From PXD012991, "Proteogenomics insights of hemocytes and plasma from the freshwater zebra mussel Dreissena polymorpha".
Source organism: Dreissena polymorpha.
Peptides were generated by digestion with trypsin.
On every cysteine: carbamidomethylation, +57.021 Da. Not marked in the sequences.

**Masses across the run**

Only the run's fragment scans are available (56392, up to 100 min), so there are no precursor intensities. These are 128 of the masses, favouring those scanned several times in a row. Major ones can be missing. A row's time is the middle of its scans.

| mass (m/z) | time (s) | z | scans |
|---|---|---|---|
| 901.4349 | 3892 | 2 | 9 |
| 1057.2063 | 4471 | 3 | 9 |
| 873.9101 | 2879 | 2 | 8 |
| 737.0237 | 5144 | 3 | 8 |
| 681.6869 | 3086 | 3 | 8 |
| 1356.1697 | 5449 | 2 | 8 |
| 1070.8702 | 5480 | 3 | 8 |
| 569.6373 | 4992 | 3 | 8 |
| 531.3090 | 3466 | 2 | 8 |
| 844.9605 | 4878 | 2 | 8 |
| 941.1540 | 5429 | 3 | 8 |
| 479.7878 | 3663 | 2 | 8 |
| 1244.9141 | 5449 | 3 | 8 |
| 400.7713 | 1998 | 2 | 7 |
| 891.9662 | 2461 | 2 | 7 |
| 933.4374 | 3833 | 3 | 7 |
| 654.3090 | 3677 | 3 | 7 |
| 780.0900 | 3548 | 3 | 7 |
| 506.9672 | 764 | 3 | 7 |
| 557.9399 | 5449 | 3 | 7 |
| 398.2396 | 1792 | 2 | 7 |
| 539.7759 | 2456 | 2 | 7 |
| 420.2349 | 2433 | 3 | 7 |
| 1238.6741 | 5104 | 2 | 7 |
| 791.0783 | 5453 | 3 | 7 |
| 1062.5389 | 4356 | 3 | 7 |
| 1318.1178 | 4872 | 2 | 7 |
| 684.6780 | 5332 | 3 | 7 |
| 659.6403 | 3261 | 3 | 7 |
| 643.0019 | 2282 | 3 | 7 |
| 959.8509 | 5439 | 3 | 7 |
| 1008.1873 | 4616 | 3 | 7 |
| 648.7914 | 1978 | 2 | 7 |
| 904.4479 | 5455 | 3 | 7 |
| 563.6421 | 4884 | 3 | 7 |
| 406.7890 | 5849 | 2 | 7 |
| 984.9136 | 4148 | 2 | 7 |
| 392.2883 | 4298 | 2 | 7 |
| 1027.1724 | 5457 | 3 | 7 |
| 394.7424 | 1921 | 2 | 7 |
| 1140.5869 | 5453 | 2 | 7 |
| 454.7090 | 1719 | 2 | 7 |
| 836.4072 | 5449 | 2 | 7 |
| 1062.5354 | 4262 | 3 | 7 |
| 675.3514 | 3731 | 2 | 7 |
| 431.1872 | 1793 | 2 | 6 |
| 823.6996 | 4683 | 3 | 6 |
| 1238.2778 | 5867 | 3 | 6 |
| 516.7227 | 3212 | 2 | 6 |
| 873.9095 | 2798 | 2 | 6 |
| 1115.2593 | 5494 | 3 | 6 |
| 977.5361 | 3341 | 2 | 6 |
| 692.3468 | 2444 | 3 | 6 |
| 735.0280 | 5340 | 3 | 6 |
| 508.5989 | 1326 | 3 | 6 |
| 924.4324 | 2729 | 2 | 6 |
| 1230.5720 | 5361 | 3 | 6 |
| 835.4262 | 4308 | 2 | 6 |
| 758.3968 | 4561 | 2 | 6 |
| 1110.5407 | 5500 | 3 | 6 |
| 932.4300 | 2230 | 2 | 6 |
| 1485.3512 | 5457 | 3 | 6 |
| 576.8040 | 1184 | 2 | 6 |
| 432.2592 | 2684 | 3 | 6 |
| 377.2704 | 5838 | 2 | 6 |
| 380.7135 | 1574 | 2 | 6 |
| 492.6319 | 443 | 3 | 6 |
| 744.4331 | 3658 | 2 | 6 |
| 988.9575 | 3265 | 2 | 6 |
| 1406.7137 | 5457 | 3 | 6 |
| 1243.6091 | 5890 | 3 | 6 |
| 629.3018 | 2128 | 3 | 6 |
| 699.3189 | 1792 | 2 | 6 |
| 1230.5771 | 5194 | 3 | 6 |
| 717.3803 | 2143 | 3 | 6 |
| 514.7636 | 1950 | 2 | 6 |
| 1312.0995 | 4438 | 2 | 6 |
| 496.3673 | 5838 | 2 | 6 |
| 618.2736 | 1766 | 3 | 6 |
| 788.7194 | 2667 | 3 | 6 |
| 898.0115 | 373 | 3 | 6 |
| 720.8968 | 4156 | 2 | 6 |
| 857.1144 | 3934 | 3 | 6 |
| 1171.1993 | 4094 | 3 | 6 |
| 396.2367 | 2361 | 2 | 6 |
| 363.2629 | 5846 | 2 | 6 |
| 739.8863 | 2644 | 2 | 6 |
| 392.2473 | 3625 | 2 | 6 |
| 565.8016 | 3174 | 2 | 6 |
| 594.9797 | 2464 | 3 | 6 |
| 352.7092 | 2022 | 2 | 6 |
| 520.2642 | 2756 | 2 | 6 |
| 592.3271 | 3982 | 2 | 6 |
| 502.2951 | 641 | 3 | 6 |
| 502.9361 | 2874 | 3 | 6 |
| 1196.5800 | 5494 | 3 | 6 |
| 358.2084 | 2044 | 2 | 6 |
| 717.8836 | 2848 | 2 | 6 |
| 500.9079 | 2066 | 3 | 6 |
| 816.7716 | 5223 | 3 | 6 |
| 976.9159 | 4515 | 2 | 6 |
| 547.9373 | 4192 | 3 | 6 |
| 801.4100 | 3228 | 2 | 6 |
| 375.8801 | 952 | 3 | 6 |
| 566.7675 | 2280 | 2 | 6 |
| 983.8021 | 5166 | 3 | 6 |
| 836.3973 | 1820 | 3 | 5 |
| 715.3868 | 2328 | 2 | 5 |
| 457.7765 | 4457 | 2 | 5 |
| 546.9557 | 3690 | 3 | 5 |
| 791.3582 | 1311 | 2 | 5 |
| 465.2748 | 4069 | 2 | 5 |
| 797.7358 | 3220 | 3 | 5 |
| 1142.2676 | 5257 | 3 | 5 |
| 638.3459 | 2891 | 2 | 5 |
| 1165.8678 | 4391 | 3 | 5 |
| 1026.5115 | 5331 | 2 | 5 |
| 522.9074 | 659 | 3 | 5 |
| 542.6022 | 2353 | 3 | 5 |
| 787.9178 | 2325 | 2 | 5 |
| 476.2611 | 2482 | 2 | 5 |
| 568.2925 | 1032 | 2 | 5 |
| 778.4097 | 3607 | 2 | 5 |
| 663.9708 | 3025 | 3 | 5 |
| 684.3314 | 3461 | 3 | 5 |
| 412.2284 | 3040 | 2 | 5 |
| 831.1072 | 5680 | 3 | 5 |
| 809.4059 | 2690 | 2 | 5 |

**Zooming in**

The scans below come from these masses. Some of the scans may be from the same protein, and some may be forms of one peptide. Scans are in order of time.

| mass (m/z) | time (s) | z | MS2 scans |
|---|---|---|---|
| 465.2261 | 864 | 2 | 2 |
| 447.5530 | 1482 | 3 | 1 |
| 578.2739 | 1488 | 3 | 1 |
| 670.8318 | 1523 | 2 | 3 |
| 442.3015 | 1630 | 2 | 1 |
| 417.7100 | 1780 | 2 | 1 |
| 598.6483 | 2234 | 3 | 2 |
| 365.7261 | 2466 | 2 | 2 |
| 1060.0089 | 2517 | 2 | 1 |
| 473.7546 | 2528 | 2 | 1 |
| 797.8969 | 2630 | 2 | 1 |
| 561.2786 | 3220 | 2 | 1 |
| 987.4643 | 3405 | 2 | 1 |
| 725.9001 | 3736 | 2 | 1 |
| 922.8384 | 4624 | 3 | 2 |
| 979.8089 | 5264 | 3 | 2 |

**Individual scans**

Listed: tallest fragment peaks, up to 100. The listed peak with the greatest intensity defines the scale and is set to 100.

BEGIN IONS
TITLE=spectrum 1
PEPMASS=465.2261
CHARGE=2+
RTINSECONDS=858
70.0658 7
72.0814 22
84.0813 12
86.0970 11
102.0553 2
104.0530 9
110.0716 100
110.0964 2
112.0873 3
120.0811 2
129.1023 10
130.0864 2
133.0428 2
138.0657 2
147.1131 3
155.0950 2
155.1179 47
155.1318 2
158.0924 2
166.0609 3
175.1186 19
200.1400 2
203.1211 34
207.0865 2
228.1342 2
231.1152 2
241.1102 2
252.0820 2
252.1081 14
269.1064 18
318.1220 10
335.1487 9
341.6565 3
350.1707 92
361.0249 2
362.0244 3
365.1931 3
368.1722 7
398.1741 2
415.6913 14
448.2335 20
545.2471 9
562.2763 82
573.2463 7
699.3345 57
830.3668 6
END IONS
Putative peptide: VMHNICR
Assignment confidence: secure
Source protein: Pyruvate kinase (DPMN_181123, A0A9D4I507)
Peak identities: [(72.0814, "immonium V"), (86.0970, "immonium L/I"), (104.0530, "immonium M"), (110.0716, "immonium H"), (112.0873, "immonium R-NH3"), (133.0428, "immonium C(cam)"), (158.0924, "y1-NH3"), (175.1186, "y1"), (200.1400, "int NI-CO"), (203.1211, "a2"), (228.1342, "int NI"), (231.1152, "b2"), (241.1102, "int MH-CO"), (252.1081, "int HN"), (269.1064, "int MH"), (318.1220, "y2-NH3"), (335.1487, "y2"), (341.6565, "y5-NH3 2+"), (350.1707, "y5 2+"), (365.1931, "int HNI"), (368.1722, "b3"), (415.6913, "y6 2+"), (448.2335, "y3"), (545.2471, "y4-NH3"), (562.2763, "y4"), (699.3345, "y5"), (830.3668, "y6")]

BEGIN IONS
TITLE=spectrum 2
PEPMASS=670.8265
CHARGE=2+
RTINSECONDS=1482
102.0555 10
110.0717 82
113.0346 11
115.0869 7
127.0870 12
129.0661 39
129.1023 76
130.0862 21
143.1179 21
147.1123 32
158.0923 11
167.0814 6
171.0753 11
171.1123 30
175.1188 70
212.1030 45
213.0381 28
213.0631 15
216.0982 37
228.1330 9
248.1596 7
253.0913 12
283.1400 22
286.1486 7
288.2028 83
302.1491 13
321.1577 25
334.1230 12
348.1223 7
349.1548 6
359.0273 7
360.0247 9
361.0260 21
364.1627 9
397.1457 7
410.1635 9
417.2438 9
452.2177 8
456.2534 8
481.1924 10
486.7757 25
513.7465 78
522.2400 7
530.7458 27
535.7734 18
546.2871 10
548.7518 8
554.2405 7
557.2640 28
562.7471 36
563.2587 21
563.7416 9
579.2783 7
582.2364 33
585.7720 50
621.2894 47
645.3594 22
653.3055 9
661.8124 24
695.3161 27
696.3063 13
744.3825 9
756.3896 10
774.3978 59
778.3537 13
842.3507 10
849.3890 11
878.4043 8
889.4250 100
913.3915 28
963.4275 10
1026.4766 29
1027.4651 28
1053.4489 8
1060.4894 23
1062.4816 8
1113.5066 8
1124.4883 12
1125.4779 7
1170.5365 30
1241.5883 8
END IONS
Putative peptide: VAGSHDEVEEIR
Assignment confidence: secure
Source protein: Beta-chimaerin (DPMN_001823, A0A9D4MK32)
Peak identities: [(102.0555, "immonium E"), (110.0717, "immonium H"), (129.0661, "int AG"), (143.1179, "a2"), (158.0923, "y1-NH3"), (171.1123, "b2"), (175.1188, "y1"), (216.0982, "int AGS"), (228.1330, "b3"), (253.0913, "int HD"), (288.2028, "y2"), (397.1457, "int GSHD"), (417.2438, "y3"), (452.2177, "b5"), (513.7465, "y8 2+"), (546.2871, "y4"), (548.7518, "y9-NH3 2+"), (557.2640, "y9 2+"), (585.7720, "y10 2+"), (621.2894, "y11 2+"), (645.3594, "y5"), (661.8124, "prec-H2O 2+"), (756.3896, "y6-H2O"), (774.3978, "y6"), (889.4250, "y7"), (1026.4766, "y8"), (1053.4489, "b10"), (1113.5066, "y9"), (1170.5365, "y10"), (1241.5883, "y11")]

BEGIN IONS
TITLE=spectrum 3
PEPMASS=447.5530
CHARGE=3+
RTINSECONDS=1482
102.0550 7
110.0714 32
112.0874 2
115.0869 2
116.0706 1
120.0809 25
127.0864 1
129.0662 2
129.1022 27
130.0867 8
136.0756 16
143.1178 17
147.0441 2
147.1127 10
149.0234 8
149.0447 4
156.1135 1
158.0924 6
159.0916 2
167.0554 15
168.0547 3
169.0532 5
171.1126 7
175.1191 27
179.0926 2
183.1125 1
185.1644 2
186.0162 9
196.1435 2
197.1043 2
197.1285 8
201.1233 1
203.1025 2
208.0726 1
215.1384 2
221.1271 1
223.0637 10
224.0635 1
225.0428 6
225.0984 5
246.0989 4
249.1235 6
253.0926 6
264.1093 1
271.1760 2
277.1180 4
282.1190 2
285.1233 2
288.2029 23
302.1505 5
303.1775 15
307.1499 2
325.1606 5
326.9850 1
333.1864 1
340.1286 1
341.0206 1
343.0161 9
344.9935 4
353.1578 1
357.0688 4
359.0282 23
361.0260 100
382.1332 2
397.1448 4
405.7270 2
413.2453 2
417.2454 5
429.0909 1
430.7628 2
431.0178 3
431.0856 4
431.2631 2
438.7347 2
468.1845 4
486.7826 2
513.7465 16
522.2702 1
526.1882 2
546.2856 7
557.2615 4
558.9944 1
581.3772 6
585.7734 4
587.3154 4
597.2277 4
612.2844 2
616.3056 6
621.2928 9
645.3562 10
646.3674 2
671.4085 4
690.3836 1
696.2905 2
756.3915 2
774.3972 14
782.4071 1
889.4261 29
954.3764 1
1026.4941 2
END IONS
Same neutral mass as scan 2, in a different charge state and at about the same time. The peaks in common include that scan's y5, y6, y7, y8, y8 2+, y9 2+, y10 2+ and y11 2+.
Putative peptide: VAGSHDEVEEIR
Assignment confidence: secure
Source protein: Beta-chimaerin (DPMN_001823, A0A9D4MK32)
Peak identities: [(102.0550, "immonium E"), (110.0714, "immonium H"), (112.0874, "immonium R-NH3"), (143.1178, "a2"), (158.0924, "y1-NH3"), (171.1126, "b2"), (175.1191, "y1"), (264.1093, "int GSH-H2O"), (271.1760, "y2-NH3"), (282.1190, "int GSH"), (288.2029, "y2"), (353.1578, "int AGSH"), (382.1332, "int HDE"), (397.1448, "int GSHD"), (417.2454, "y3"), (513.7465, "y8 2+"), (546.2856, "y4"), (557.2615, "y9 2+"), (585.7734, "y10 2+"), (612.2844, "y11-H2O 2+"), (621.2928, "y11 2+"), (645.3562, "y5"), (696.2905, "b7"), (756.3915, "y6-H2O"), (774.3972, "y6"), (889.4261, "y7"), (1026.4941, "y8")]

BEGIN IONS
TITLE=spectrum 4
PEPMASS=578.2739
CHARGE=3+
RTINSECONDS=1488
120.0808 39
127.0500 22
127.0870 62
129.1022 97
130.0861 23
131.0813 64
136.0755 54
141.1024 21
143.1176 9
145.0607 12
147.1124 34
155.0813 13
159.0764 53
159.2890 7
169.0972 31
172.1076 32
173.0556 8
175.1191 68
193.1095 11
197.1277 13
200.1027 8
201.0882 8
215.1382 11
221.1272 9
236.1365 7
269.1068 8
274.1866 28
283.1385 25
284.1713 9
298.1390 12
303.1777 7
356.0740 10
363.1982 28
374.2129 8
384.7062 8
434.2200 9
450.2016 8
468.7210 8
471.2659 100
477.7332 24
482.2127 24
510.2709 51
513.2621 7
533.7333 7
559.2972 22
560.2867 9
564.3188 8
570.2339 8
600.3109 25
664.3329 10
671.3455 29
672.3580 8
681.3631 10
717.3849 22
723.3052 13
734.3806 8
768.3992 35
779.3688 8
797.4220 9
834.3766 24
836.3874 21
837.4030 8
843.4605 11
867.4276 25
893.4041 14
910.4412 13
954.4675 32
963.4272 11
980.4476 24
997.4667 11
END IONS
Putative peptide: GDDDRFKEPAEPAQR as its M+2 isotope
Assignment confidence: secure
Source protein: Probable ATP-dependent RNA helicase DDX23 (DPMN_064711, A0A9D4CCQ5)
Peak identities: [(120.0808, "immonium F"), (145.0607, "a2"), (173.0556, "b2"), (175.1191, "y1"), (236.1365, "y4 2+"), (298.1390, "int EPA"), (303.1777, "y2"), (374.2129, "y3"), (384.7062, "y7 2+"), (471.2659, "y4"), (482.2127, "b8 2+"), (600.3109, "y5"), (671.3455, "y6"), (768.3992, "y7"), (834.3766, "b7"), (837.4030, "y14 2+"), (963.4272, "b8")]

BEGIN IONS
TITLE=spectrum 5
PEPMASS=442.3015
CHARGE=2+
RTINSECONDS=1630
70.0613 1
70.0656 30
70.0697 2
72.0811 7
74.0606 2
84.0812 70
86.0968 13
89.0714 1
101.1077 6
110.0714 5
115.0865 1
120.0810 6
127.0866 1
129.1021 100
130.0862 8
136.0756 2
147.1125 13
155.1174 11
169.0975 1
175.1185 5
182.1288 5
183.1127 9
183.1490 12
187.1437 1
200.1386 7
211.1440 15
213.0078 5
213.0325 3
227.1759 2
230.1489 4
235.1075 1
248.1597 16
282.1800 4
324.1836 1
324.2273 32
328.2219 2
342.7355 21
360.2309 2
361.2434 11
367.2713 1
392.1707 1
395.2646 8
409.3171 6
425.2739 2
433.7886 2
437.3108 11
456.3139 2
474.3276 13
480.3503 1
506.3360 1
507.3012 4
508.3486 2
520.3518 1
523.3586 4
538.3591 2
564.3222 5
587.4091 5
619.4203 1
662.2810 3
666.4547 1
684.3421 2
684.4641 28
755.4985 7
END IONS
Putative peptide: KAPILITK
Assignment confidence: secure
Source protein: proton-translocating NAD(P)(+) transhydrogenase (DPMN_020979, A0A9D4NLG1)
Peak identities: [(70.0656, "immonium P"), (74.0606, "immonium T"), (84.0812, "immonium K-NH3"), (86.0968, "immonium L/I"), (101.1077, "a1"), (129.1021, "y1-H2O"), (130.0862, "y1-NH3"), (147.1125, "y1"), (182.1288, "b2-H2O"), (183.1127, "b2-NH3"), (200.1386, "b2"), (230.1489, "y2-H2O"), (248.1597, "y2"), (282.1800, "int API"), (324.2273, "int PIL"), (328.2219, "int LIT"), (342.7355, "y6 2+"), (361.2434, "y3"), (395.2646, "int APIL"), (433.7886, "prec-NH3 2+"), (437.3108, "int PILI"), (456.3139, "y4-H2O"), (474.3276, "y4"), (506.3360, "b5-NH3"), (523.3586, "b5"), (538.3591, "int PILIT"), (587.4091, "y5"), (619.4203, "b6-NH3"), (666.4547, "y6-H2O"), (684.4641, "y6"), (755.4985, "y7")]

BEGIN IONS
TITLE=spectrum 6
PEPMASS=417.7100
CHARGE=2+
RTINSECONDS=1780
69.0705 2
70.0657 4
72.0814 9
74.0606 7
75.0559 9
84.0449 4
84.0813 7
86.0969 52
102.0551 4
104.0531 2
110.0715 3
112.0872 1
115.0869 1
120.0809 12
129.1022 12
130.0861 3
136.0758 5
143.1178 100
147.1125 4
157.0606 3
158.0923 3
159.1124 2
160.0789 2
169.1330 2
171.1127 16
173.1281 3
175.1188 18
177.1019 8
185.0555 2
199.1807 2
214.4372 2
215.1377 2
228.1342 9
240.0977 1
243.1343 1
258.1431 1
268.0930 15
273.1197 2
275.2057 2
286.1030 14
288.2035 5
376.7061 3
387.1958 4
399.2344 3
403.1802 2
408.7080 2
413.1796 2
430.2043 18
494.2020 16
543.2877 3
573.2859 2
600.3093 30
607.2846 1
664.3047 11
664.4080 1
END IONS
Putative peptide: GIGIGM(+15.99)DR
Assignment confidence: probable
Source protein: Pyruvate kinase (DPMN_181123, A0A9D4I507)
Peak identities: [(86.0969, "immonium L/I"), (104.0531, "immonium M"), (112.0872, "immonium R-NH3"), (143.1178, "a2"), (158.0923, "y1-NH3"), (171.1127, "b2"), (175.1188, "y1"), (228.1342, "b3"), (273.1197, "y2-NH3"), (408.7080, "prec-H2O 2+"), (430.2043, "y4-CH4SO"), (494.2020, "y4"), (543.2877, "y5-CH4SO"), (600.3093, "y6-CH4SO"), (607.2846, "y5"), (664.3047, "y6")]

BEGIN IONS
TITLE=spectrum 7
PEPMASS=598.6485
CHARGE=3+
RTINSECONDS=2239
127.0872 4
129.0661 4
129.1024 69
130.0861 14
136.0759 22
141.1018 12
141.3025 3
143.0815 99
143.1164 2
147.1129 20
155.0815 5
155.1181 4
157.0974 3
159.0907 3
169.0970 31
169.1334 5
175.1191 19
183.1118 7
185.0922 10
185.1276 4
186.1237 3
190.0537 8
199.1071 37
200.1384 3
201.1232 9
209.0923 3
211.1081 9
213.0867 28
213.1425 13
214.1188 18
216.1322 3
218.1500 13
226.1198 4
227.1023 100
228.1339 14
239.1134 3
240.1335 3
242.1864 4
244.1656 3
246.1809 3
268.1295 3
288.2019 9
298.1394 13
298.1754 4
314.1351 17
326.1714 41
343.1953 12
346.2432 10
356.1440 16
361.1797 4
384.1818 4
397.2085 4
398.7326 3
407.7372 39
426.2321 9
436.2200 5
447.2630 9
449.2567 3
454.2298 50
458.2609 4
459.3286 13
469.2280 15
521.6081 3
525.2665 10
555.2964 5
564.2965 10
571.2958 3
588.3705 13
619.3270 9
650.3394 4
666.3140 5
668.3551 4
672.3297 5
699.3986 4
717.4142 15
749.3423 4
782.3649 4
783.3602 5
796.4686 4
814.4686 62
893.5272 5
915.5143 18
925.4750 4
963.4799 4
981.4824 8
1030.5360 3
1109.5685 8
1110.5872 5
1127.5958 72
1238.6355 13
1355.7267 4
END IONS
Putative peptide: AAAPEVQPDTPEELKAK
Assignment confidence: secure
Source protein: maleylacetoacetate isomerase (DPMN_095973, A0A9D4L8X0)
Peak identities: [(129.1024, "y1-H2O"), (130.0861, "y1-NH3"), (141.1018, "int AP-CO"), (143.0815, "b2"), (147.1129, "y1"), (169.0970, "int AP"), (185.0922, "int PD-CO"), (186.1237, "a3"), (199.1071, "int TP"), (200.1384, "y2-H2O"), (201.1232, "y2-NH3"), (209.0923, "int PE-H2O"), (213.0867, "int PD"), (214.1188, "b3"), (218.1500, "y2"), (226.1198, "int QP"), (227.1023, "int PE"), (228.1339, "int VQ"), (240.1335, "int AAP"), (242.1864, "int LK"), (298.1394, "int APE"), (314.1351, "int PDT"), (326.1714, "int PEV"), (346.2432, "y3"), (356.1440, "int PEE"), (397.2085, "int APEV"), (398.7326, "y7-H2O 2+"), (407.7372, "y7 2+"), (449.2567, "y8-H2O 2+"), (454.2298, "int PEVQ"), (458.2609, "y8 2+"), (459.3286, "y4"), (469.2280, "int PEEL"), (555.2964, "y10-H2O 2+"), (564.2965, "y10 2+"), (588.3705, "y5"), (619.3270, "y11-H2O 2+"), (666.3140, "int PEVQPD"), (699.3986, "y6-H2O"), (717.4142, "y6"), (814.4686, "y7"), (915.5143, "y8"), (1030.5360, "y9"), (1127.5958, "y10"), (1238.6355, "y11-NH3")]

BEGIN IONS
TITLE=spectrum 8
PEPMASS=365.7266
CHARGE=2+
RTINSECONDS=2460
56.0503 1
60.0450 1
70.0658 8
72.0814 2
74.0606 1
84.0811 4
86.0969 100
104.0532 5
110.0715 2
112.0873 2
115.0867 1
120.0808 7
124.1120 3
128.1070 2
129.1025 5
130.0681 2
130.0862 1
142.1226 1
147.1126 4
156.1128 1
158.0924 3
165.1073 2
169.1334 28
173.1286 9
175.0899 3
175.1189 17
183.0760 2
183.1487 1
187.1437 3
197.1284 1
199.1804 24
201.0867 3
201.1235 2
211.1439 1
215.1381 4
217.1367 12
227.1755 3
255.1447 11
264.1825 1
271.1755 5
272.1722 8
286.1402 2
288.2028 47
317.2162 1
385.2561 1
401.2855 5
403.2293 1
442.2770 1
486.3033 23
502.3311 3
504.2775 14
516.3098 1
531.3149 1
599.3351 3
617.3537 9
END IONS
Putative peptide: ITLANAK
Assignment confidence: uncertain
Not ruled out: LTLAANK (outside chance)
Peak identities for the first candidate: [(74.0606, "immonium T"), (84.0811, "immonium K-NH3"), (86.0969, "immonium L/I"), (129.1025, "y1-H2O"), (130.0862, "y1-NH3"), (147.1126, "y1"), (187.1437, "a2"), (197.1284, "b2-H2O"), (201.1235, "y2-NH3"), (215.1381, "b2"), (403.2293, "y4"), (516.3098, "y5"), (617.3537, "y6")]

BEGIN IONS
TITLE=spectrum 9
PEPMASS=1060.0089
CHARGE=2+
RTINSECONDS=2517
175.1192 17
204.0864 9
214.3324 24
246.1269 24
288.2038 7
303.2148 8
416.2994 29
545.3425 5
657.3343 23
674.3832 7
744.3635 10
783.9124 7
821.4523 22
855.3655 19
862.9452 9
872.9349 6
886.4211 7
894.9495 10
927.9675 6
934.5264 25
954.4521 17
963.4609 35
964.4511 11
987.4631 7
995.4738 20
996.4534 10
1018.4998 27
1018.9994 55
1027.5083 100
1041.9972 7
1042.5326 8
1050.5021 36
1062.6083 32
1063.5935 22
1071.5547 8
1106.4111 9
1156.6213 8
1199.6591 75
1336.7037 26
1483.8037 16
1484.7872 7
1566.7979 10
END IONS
Putative peptide: EAESAM(+15.99)FHHQLFEELRK as its M+1 isotope
Assignment confidence: secure
Source protein: Pyruvate kinase (DPMN_181123, A0A9D4I507)
Peak identities: [(303.2148, "y2"), (416.2994, "y3"), (545.3425, "y4"), (674.3832, "y5"), (821.4523, "y6"), (855.3655, "b8-CH4SO"), (862.9452, "y14-CH4SO 2+"), (886.4211, "y14-NH3 2+"), (894.9495, "y14 2+"), (934.5264, "y7"), (1027.5083, "prec-CH4SO 2+"), (1050.5021, "prec-H2O 2+"), (1062.6083, "y8"), (1199.6591, "y9"), (1336.7037, "y10"), (1483.8037, "y11")]

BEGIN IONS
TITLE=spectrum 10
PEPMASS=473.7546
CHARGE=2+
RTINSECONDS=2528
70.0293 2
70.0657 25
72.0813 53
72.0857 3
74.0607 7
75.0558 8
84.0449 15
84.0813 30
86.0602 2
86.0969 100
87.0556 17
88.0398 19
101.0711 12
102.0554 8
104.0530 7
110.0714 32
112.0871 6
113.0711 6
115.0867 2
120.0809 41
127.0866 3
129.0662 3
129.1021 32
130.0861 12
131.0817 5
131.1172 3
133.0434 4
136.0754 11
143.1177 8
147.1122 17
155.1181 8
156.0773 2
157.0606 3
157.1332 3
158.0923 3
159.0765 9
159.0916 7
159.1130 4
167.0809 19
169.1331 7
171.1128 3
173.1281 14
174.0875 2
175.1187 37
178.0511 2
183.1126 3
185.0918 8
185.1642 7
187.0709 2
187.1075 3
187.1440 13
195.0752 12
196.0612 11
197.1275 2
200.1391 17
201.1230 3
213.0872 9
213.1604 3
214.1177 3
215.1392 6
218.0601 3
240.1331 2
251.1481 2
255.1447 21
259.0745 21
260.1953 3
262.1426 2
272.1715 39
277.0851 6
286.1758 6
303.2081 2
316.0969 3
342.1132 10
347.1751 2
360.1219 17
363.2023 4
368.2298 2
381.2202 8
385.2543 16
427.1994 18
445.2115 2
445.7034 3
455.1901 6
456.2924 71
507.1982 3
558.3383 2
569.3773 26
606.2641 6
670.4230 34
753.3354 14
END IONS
Putative peptide: EM(+15.99)TIAIPR
Assignment confidence: secure
Source protein: Platelet-derived growth factor (PDGF) family profile domain-containing protein (DPMN_116218, A0A9D4QTC7)
Peak identities: [(70.0657, "immonium P"), (74.0607, "immonium T"), (84.0449, "immonium E-H2O"), (86.0969, "immonium L/I"), (102.0554, "a1"), (104.0530, "immonium M"), (112.0871, "immonium R-NH3"), (158.0923, "y1-NH3"), (175.1187, "y1"), (187.1440, "int TI-CO"), (197.1275, "int TI-H2O"), (213.0872, "b2-CH4SO"), (215.1392, "int TI"), (255.1447, "y2-NH3"), (259.0745, "b2-H2O"), (272.1715, "y2"), (277.0851, "b2"), (286.1758, "int TIA"), (360.1219, "b3-H2O"), (368.2298, "y3-NH3"), (385.2543, "y3"), (456.2924, "y4"), (569.3773, "y5"), (670.4230, "y6")]

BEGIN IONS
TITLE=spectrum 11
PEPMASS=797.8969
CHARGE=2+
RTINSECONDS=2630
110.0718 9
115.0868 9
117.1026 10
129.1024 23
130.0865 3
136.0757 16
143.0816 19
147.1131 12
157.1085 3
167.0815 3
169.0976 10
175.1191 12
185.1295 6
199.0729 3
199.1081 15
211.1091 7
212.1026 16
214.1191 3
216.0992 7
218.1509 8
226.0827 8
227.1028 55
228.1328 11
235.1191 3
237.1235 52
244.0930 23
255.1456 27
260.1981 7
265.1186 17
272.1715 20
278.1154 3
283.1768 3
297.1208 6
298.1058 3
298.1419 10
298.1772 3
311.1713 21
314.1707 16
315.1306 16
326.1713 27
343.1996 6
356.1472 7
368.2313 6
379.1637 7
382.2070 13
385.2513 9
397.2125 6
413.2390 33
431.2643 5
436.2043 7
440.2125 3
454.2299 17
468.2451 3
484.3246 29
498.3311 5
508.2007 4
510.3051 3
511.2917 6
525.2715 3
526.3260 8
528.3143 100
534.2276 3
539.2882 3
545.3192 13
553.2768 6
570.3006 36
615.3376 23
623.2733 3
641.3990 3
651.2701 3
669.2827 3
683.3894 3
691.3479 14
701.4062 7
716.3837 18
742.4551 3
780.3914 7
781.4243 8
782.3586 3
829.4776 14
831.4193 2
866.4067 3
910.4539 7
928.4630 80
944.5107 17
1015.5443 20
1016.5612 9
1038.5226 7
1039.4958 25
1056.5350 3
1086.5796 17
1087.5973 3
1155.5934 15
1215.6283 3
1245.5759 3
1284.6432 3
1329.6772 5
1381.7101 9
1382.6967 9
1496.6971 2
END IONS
Compared with scan 7, this peptide measures about 199.14 Da lighter. Shared peaks include scan 7's b2, b3 and y1. Moved by the same mass: that scan's y7 to 615.3376 (y5 here), y8 to 716.3837 (y6 here), y10 to 928.4630 (y8 here).
Putative peptide: AAAPEVQPDTPEELK
Assignment confidence: probable
Source protein: maleylacetoacetate isomerase (DPMN_095973, A0A9D4L8X0)
Peak identities: [(115.0868, "a2"), (129.1024, "y1-H2O"), (130.0865, "y1-NH3"), (143.0816, "b2"), (147.1131, "y1"), (214.1191, "b3"), (260.1981, "y2"), (283.1768, "a4"), (298.1419, "int APE"), (311.1713, "b4"), (326.1713, "int PEV"), (356.1472, "int PEE"), (397.2125, "int APEV"), (440.2125, "b5"), (454.2299, "int PEVQ"), (511.2917, "a6"), (539.2882, "b6"), (615.3376, "y5"), (691.3479, "y12 2+"), (716.3837, "y6"), (831.4193, "y7"), (910.4539, "y8-H2O"), (928.4630, "y8"), (1038.5226, "y9-H2O"), (1039.4958, "y9-NH3"), (1056.5350, "y9"), (1155.5934, "y10"), (1284.6432, "y11"), (1381.7101, "y12")]
Looks chimeric with: TYNEAADSTIPNVAK, 2+, precursor 797.39. Ions: y2 218.1509, b2 265.1186, b3 379.1637, y4 431.2643, y5 528.3143, y6 641.3990, y8 829.4776, y9 944.5107, y10 1015.5443, y11 1086.5796, y12 1215.6283, y13 1329.6772

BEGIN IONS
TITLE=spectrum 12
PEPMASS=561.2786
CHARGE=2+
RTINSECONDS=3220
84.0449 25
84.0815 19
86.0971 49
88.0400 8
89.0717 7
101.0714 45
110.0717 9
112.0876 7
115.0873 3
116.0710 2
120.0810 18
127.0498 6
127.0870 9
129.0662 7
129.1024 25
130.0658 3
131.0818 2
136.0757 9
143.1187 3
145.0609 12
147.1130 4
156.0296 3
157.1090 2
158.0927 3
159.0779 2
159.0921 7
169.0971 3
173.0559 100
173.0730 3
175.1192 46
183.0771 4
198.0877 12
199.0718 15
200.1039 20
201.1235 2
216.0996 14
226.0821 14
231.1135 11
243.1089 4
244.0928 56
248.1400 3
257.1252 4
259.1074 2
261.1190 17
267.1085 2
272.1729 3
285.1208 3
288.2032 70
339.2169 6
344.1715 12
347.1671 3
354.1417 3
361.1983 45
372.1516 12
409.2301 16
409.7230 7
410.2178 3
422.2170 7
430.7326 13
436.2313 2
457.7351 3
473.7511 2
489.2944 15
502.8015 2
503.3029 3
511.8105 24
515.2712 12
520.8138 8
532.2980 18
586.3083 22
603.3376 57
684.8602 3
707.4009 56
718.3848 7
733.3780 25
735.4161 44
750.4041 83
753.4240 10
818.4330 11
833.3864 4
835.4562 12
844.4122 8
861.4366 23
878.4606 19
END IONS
Putative peptide: DGAQFAK(+43.01)WR
Assignment confidence: probable
Source protein: Fructose-bisphosphate aldolase (DPMN_014978, A0A9D4NAD7)
Peak identities: [(84.0449, "immonium Q-NH3"), (88.0400, "a1"), (101.0714, "immonium Q"), (112.0876, "immonium R-NH3"), (120.0810, "immonium F"), (129.0662, "int GA"), (145.0609, "a2"), (157.1090, "y1-H2O"), (158.0927, "y1-NH3"), (159.0921, "immonium W"), (173.0559, "b2"), (175.1192, "y1"), (200.1039, "int AQ"), (216.0996, "a3"), (226.0821, "b3-H2O"), (244.0928, "b3"), (257.1252, "int GAQ"), (344.1715, "y2-NH3"), (354.1417, "b4-H2O"), (361.1983, "y2"), (372.1516, "b4"), (515.2712, "y3-NH3"), (532.2980, "y3"), (586.3083, "y4-NH3"), (603.3376, "y4"), (733.3780, "y5-NH3"), (750.4041, "y5"), (861.4366, "y6-NH3"), (878.4606, "y6")]

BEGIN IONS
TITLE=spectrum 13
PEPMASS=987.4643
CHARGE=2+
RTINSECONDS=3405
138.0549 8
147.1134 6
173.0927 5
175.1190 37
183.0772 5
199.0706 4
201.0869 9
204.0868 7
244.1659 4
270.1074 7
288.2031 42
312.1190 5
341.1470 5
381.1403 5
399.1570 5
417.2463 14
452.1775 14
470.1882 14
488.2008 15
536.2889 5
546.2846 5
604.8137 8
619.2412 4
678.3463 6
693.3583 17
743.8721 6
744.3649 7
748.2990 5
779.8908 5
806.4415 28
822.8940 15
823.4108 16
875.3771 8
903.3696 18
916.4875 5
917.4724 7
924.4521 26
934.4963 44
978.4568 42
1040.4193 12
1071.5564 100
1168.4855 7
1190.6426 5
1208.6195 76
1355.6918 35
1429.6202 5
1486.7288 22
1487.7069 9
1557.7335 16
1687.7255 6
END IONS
Putative peptide: EAESAMFHHQLFEELR
Assignment confidence: secure
Source protein: Pyruvate kinase (DPMN_181123, A0A9D4I507)
Peak identities: [(173.0927, "a2"), (175.1190, "y1"), (183.0772, "b2-H2O"), (201.0869, "b2"), (288.2031, "y2"), (312.1190, "b3-H2O"), (399.1570, "b4-H2O"), (417.2463, "y3"), (470.1882, "b5-H2O"), (488.2008, "b5"), (536.2889, "y8 2+"), (546.2846, "y4"), (604.8137, "y9 2+"), (619.2412, "b6"), (678.3463, "y10 2+"), (693.3583, "y5"), (743.8721, "y11 2+"), (748.2990, "b7-H2O"), (806.4415, "y6"), (822.8940, "y13 2+"), (875.3771, "a8"), (903.3696, "b8"), (916.4875, "y7-H2O"), (917.4724, "y7-NH3"), (934.4963, "y7"), (978.4568, "prec-H2O 2+"), (1040.4193, "b9"), (1071.5564, "y8"), (1168.4855, "b10"), (1208.6195, "y9"), (1355.6918, "y10"), (1486.7288, "y11")]

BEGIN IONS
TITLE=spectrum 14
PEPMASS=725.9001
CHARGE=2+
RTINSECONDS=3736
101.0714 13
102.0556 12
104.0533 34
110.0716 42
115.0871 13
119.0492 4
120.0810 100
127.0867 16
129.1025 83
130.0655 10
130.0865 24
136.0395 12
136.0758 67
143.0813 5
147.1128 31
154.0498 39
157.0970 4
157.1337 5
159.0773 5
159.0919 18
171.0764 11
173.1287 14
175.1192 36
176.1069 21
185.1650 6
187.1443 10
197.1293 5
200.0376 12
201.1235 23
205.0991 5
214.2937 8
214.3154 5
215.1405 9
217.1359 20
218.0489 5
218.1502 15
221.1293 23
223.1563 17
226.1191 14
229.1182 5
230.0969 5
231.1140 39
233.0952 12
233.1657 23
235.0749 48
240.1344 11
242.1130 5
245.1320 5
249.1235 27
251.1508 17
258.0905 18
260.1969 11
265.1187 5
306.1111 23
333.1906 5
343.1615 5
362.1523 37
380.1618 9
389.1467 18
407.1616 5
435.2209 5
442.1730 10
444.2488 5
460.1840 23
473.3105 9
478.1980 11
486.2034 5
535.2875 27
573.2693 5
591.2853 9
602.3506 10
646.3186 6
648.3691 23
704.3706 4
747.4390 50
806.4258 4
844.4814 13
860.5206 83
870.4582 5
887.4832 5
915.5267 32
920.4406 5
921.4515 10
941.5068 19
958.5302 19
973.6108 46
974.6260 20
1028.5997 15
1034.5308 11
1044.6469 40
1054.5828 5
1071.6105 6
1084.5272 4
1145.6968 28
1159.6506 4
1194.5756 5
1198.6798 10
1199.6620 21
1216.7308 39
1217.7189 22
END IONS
Putative peptide: SM(+15.99)ATAIIVITTTGR
Assignment confidence: secure
Source protein: Pyruvate kinase (DPMN_181123, A0A9D4I507)
Peak identities: [(104.0533, "immonium M"), (171.0764, "b2-CH4SO"), (175.1192, "y1"), (235.0749, "b2"), (242.1130, "b3-CH4SO"), (306.1111, "b3"), (333.1906, "y3"), (343.1615, "b4-CH4SO"), (389.1467, "b4-H2O"), (407.1616, "b4"), (460.1840, "b5-H2O"), (478.1980, "b5"), (535.2875, "y5"), (573.2693, "b6-H2O"), (591.2853, "b6"), (648.3691, "y6"), (704.3706, "b7"), (747.4390, "y7"), (860.5206, "y8"), (973.6108, "y9"), (1044.6469, "y10"), (1145.6968, "y11"), (1216.7308, "y12")]

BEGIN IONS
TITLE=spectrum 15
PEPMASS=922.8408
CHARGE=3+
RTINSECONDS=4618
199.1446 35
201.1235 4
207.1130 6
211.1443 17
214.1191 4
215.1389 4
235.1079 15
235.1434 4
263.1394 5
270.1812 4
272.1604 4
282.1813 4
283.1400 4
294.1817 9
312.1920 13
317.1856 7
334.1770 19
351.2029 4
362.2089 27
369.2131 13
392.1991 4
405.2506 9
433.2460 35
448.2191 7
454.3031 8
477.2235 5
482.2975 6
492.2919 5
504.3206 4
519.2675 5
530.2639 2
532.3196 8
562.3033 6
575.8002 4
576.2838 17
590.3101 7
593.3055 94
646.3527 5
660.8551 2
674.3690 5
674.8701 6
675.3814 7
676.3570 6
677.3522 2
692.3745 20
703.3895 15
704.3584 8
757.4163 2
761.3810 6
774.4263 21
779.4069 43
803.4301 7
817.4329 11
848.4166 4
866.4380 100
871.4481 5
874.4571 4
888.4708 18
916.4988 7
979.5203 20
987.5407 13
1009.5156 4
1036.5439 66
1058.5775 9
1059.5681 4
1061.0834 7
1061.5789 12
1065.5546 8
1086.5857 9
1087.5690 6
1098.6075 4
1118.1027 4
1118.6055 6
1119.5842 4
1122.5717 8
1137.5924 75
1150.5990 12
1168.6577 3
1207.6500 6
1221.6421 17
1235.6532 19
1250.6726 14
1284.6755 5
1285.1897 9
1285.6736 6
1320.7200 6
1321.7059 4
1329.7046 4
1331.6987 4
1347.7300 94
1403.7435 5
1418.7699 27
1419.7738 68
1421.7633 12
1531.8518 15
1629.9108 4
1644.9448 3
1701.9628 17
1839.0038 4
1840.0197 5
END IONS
Putative peptide: VVYAVNPNAHGLLAPITGISSVPSFSR
Assignment confidence: secure
Source protein: Pyruvate kinase (DPMN_181123, A0A9D4I507)
Peak identities: [(199.1446, "b2"), (201.1235, "int IS"), (207.1130, "int YA-CO"), (211.1443, "int PI"), (214.1191, "int VN"), (215.1389, "int IT"), (235.1079, "int YA"), (235.1434, "int VY-CO"), (263.1394, "int VY"), (272.1604, "int ITG"), (282.1813, "int LAP"), (283.1400, "int PNA"), (294.1817, "int PIT-H2O"), (312.1920, "int PIT"), (334.1770, "int VYA"), (362.2089, "b3"), (369.2131, "int PITG"), (392.1991, "y3-NH3"), (405.2506, "a4"), (433.2460, "b4"), (448.2191, "int YAVN"), (477.2235, "int PNAHG"), (482.2975, "int PITGI"), (504.3206, "a5"), (532.3196, "b5"), (576.2838, "y5-NH3"), (590.3101, "int PNAHGL"), (593.3055, "y5"), (646.3527, "b6"), (674.3690, "y13 2+"), (674.8701, "b13 2+"), (692.3745, "y6"), (757.4163, "y15-H2O 2+"), (779.4069, "y7"), (848.4166, "y8-H2O"), (866.4380, "y8"), (979.5203, "y9"), (1036.5439, "y10"), (1061.0834, "y21 2+"), (1061.5789, "y21 2+ isotope"), (1065.5546, "b10"), (1118.1027, "y22 2+"), (1118.6055, "y22 2+ isotope"), (1119.5842, "y11-H2O"), (1122.5717, "b11"), (1137.5924, "y11"), (1235.6532, "b12"), (1250.6726, "y12"), (1284.6755, "y25 2+"), (1329.7046, "y13-H2O"), (1331.6987, "b13-NH3"), (1347.7300, "y13"), (1418.7699, "y14"), (1419.7738, "b14"), (1531.8518, "y15"), (1629.9108, "b16"), (1644.9448, "y16"), (1701.9628, "y17"), (1839.0038, "y18"), (1840.0197, "y18 isotope")]

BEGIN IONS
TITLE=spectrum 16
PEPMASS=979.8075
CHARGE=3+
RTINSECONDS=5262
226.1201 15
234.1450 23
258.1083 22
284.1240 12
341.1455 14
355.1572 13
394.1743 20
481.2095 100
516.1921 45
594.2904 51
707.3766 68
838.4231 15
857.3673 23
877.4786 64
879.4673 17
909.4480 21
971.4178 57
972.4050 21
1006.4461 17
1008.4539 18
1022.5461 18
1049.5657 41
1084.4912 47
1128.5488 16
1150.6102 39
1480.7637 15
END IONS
Putative peptide: SPDTDPMLNLMSVGAEQTATGILLSCSK as its M+1 isotope
Assignment confidence: probable
Source protein: Beta-chimaerin (DPMN_001823, A0A9D4MK32)
Peak identities: [(234.1450, "y2"), (258.1083, "int EQ"), (394.1743, "y3"), (481.2095, "y4"), (516.1921, "b5"), (594.2904, "y5"), (707.3766, "y6"), (857.3673, "b8"), (877.4786, "y8"), (971.4178, "b9"), (1049.5657, "y10"), (1084.4912, "b10"), (1150.6102, "y11")]

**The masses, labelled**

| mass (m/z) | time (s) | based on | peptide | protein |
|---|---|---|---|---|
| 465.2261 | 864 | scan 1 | VMHNICR | Pyruvate kinase (A0A9D4I507) |
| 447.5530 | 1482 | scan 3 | VAGSHDEVEEIR | Beta-chimaerin (A0A9D4MK32) |
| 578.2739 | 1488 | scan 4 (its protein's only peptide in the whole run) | GDDDRFKEPAEPAQR as its M+2 isotope | Probable ATP-dependent RNA helicase DDX23 (A0A9D4CCQ5) (rests on one peptide) |
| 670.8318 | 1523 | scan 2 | VAGSHDEVEEIR | Beta-chimaerin (A0A9D4MK32) |
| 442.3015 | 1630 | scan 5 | KAPILITK | proton-translocating NAD(P)(+) transhydrogenase (A0A9D4NLG1) |
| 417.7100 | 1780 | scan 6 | GIGIGM(+15.99)DR | Pyruvate kinase (A0A9D4I507) |
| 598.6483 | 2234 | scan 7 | AAAPEVQPDTPEELKAK | maleylacetoacetate isomerase (A0A9D4L8X0) |
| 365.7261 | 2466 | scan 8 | ITLANAK (only a guess) | - |
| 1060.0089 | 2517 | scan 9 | EAESAM(+15.99)FHHQLFEELRK as its M+1 isotope | Pyruvate kinase (A0A9D4I507) |
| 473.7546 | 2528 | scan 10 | EM(+15.99)TIAIPR | Platelet-derived growth factor (PDGF) family profile domain-containing protein (A0A9D4QTC7) |
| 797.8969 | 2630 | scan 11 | AAAPEVQPDTPEELK | maleylacetoacetate isomerase (A0A9D4L8X0) |
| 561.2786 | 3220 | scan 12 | DGAQFAK(+43.01)WR | Fructose-bisphosphate aldolase (A0A9D4NAD7) |
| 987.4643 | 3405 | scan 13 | EAESAMFHHQLFEELR | Pyruvate kinase (A0A9D4I507) |
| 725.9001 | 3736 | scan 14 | SM(+15.99)ATAIIVITTTGR | Pyruvate kinase (A0A9D4I507) |
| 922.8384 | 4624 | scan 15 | VVYAVNPNAHGLLAPITGISSVPSFSR | Pyruvate kinase (A0A9D4I507) |
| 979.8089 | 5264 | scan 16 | SPDTDPMLNLMSVGAEQTATGILLSCSK as its M+1 isotope | Beta-chimaerin (A0A9D4MK32) |

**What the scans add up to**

- Scans 1, 6, 9, 13, 14 and 15: 6 peptides of Pyruvate kinase (DPMN_181123, A0A9D4I507). These scans cover residues 429-452, 475-488, 545-552 and 579-605 of its 630 residues.
- Scans 2, 3 and 16: 2 peptides of Beta-chimaerin (DPMN_001823, A0A9D4MK32). These scans cover residues 331-342 and 455-482 of its 487 residues.
- Scans 7 and 11: 2 peptides of maleylacetoacetate isomerase (DPMN_095973, A0A9D4L8X0). These scans cover residues 202-218 of its 218 residues.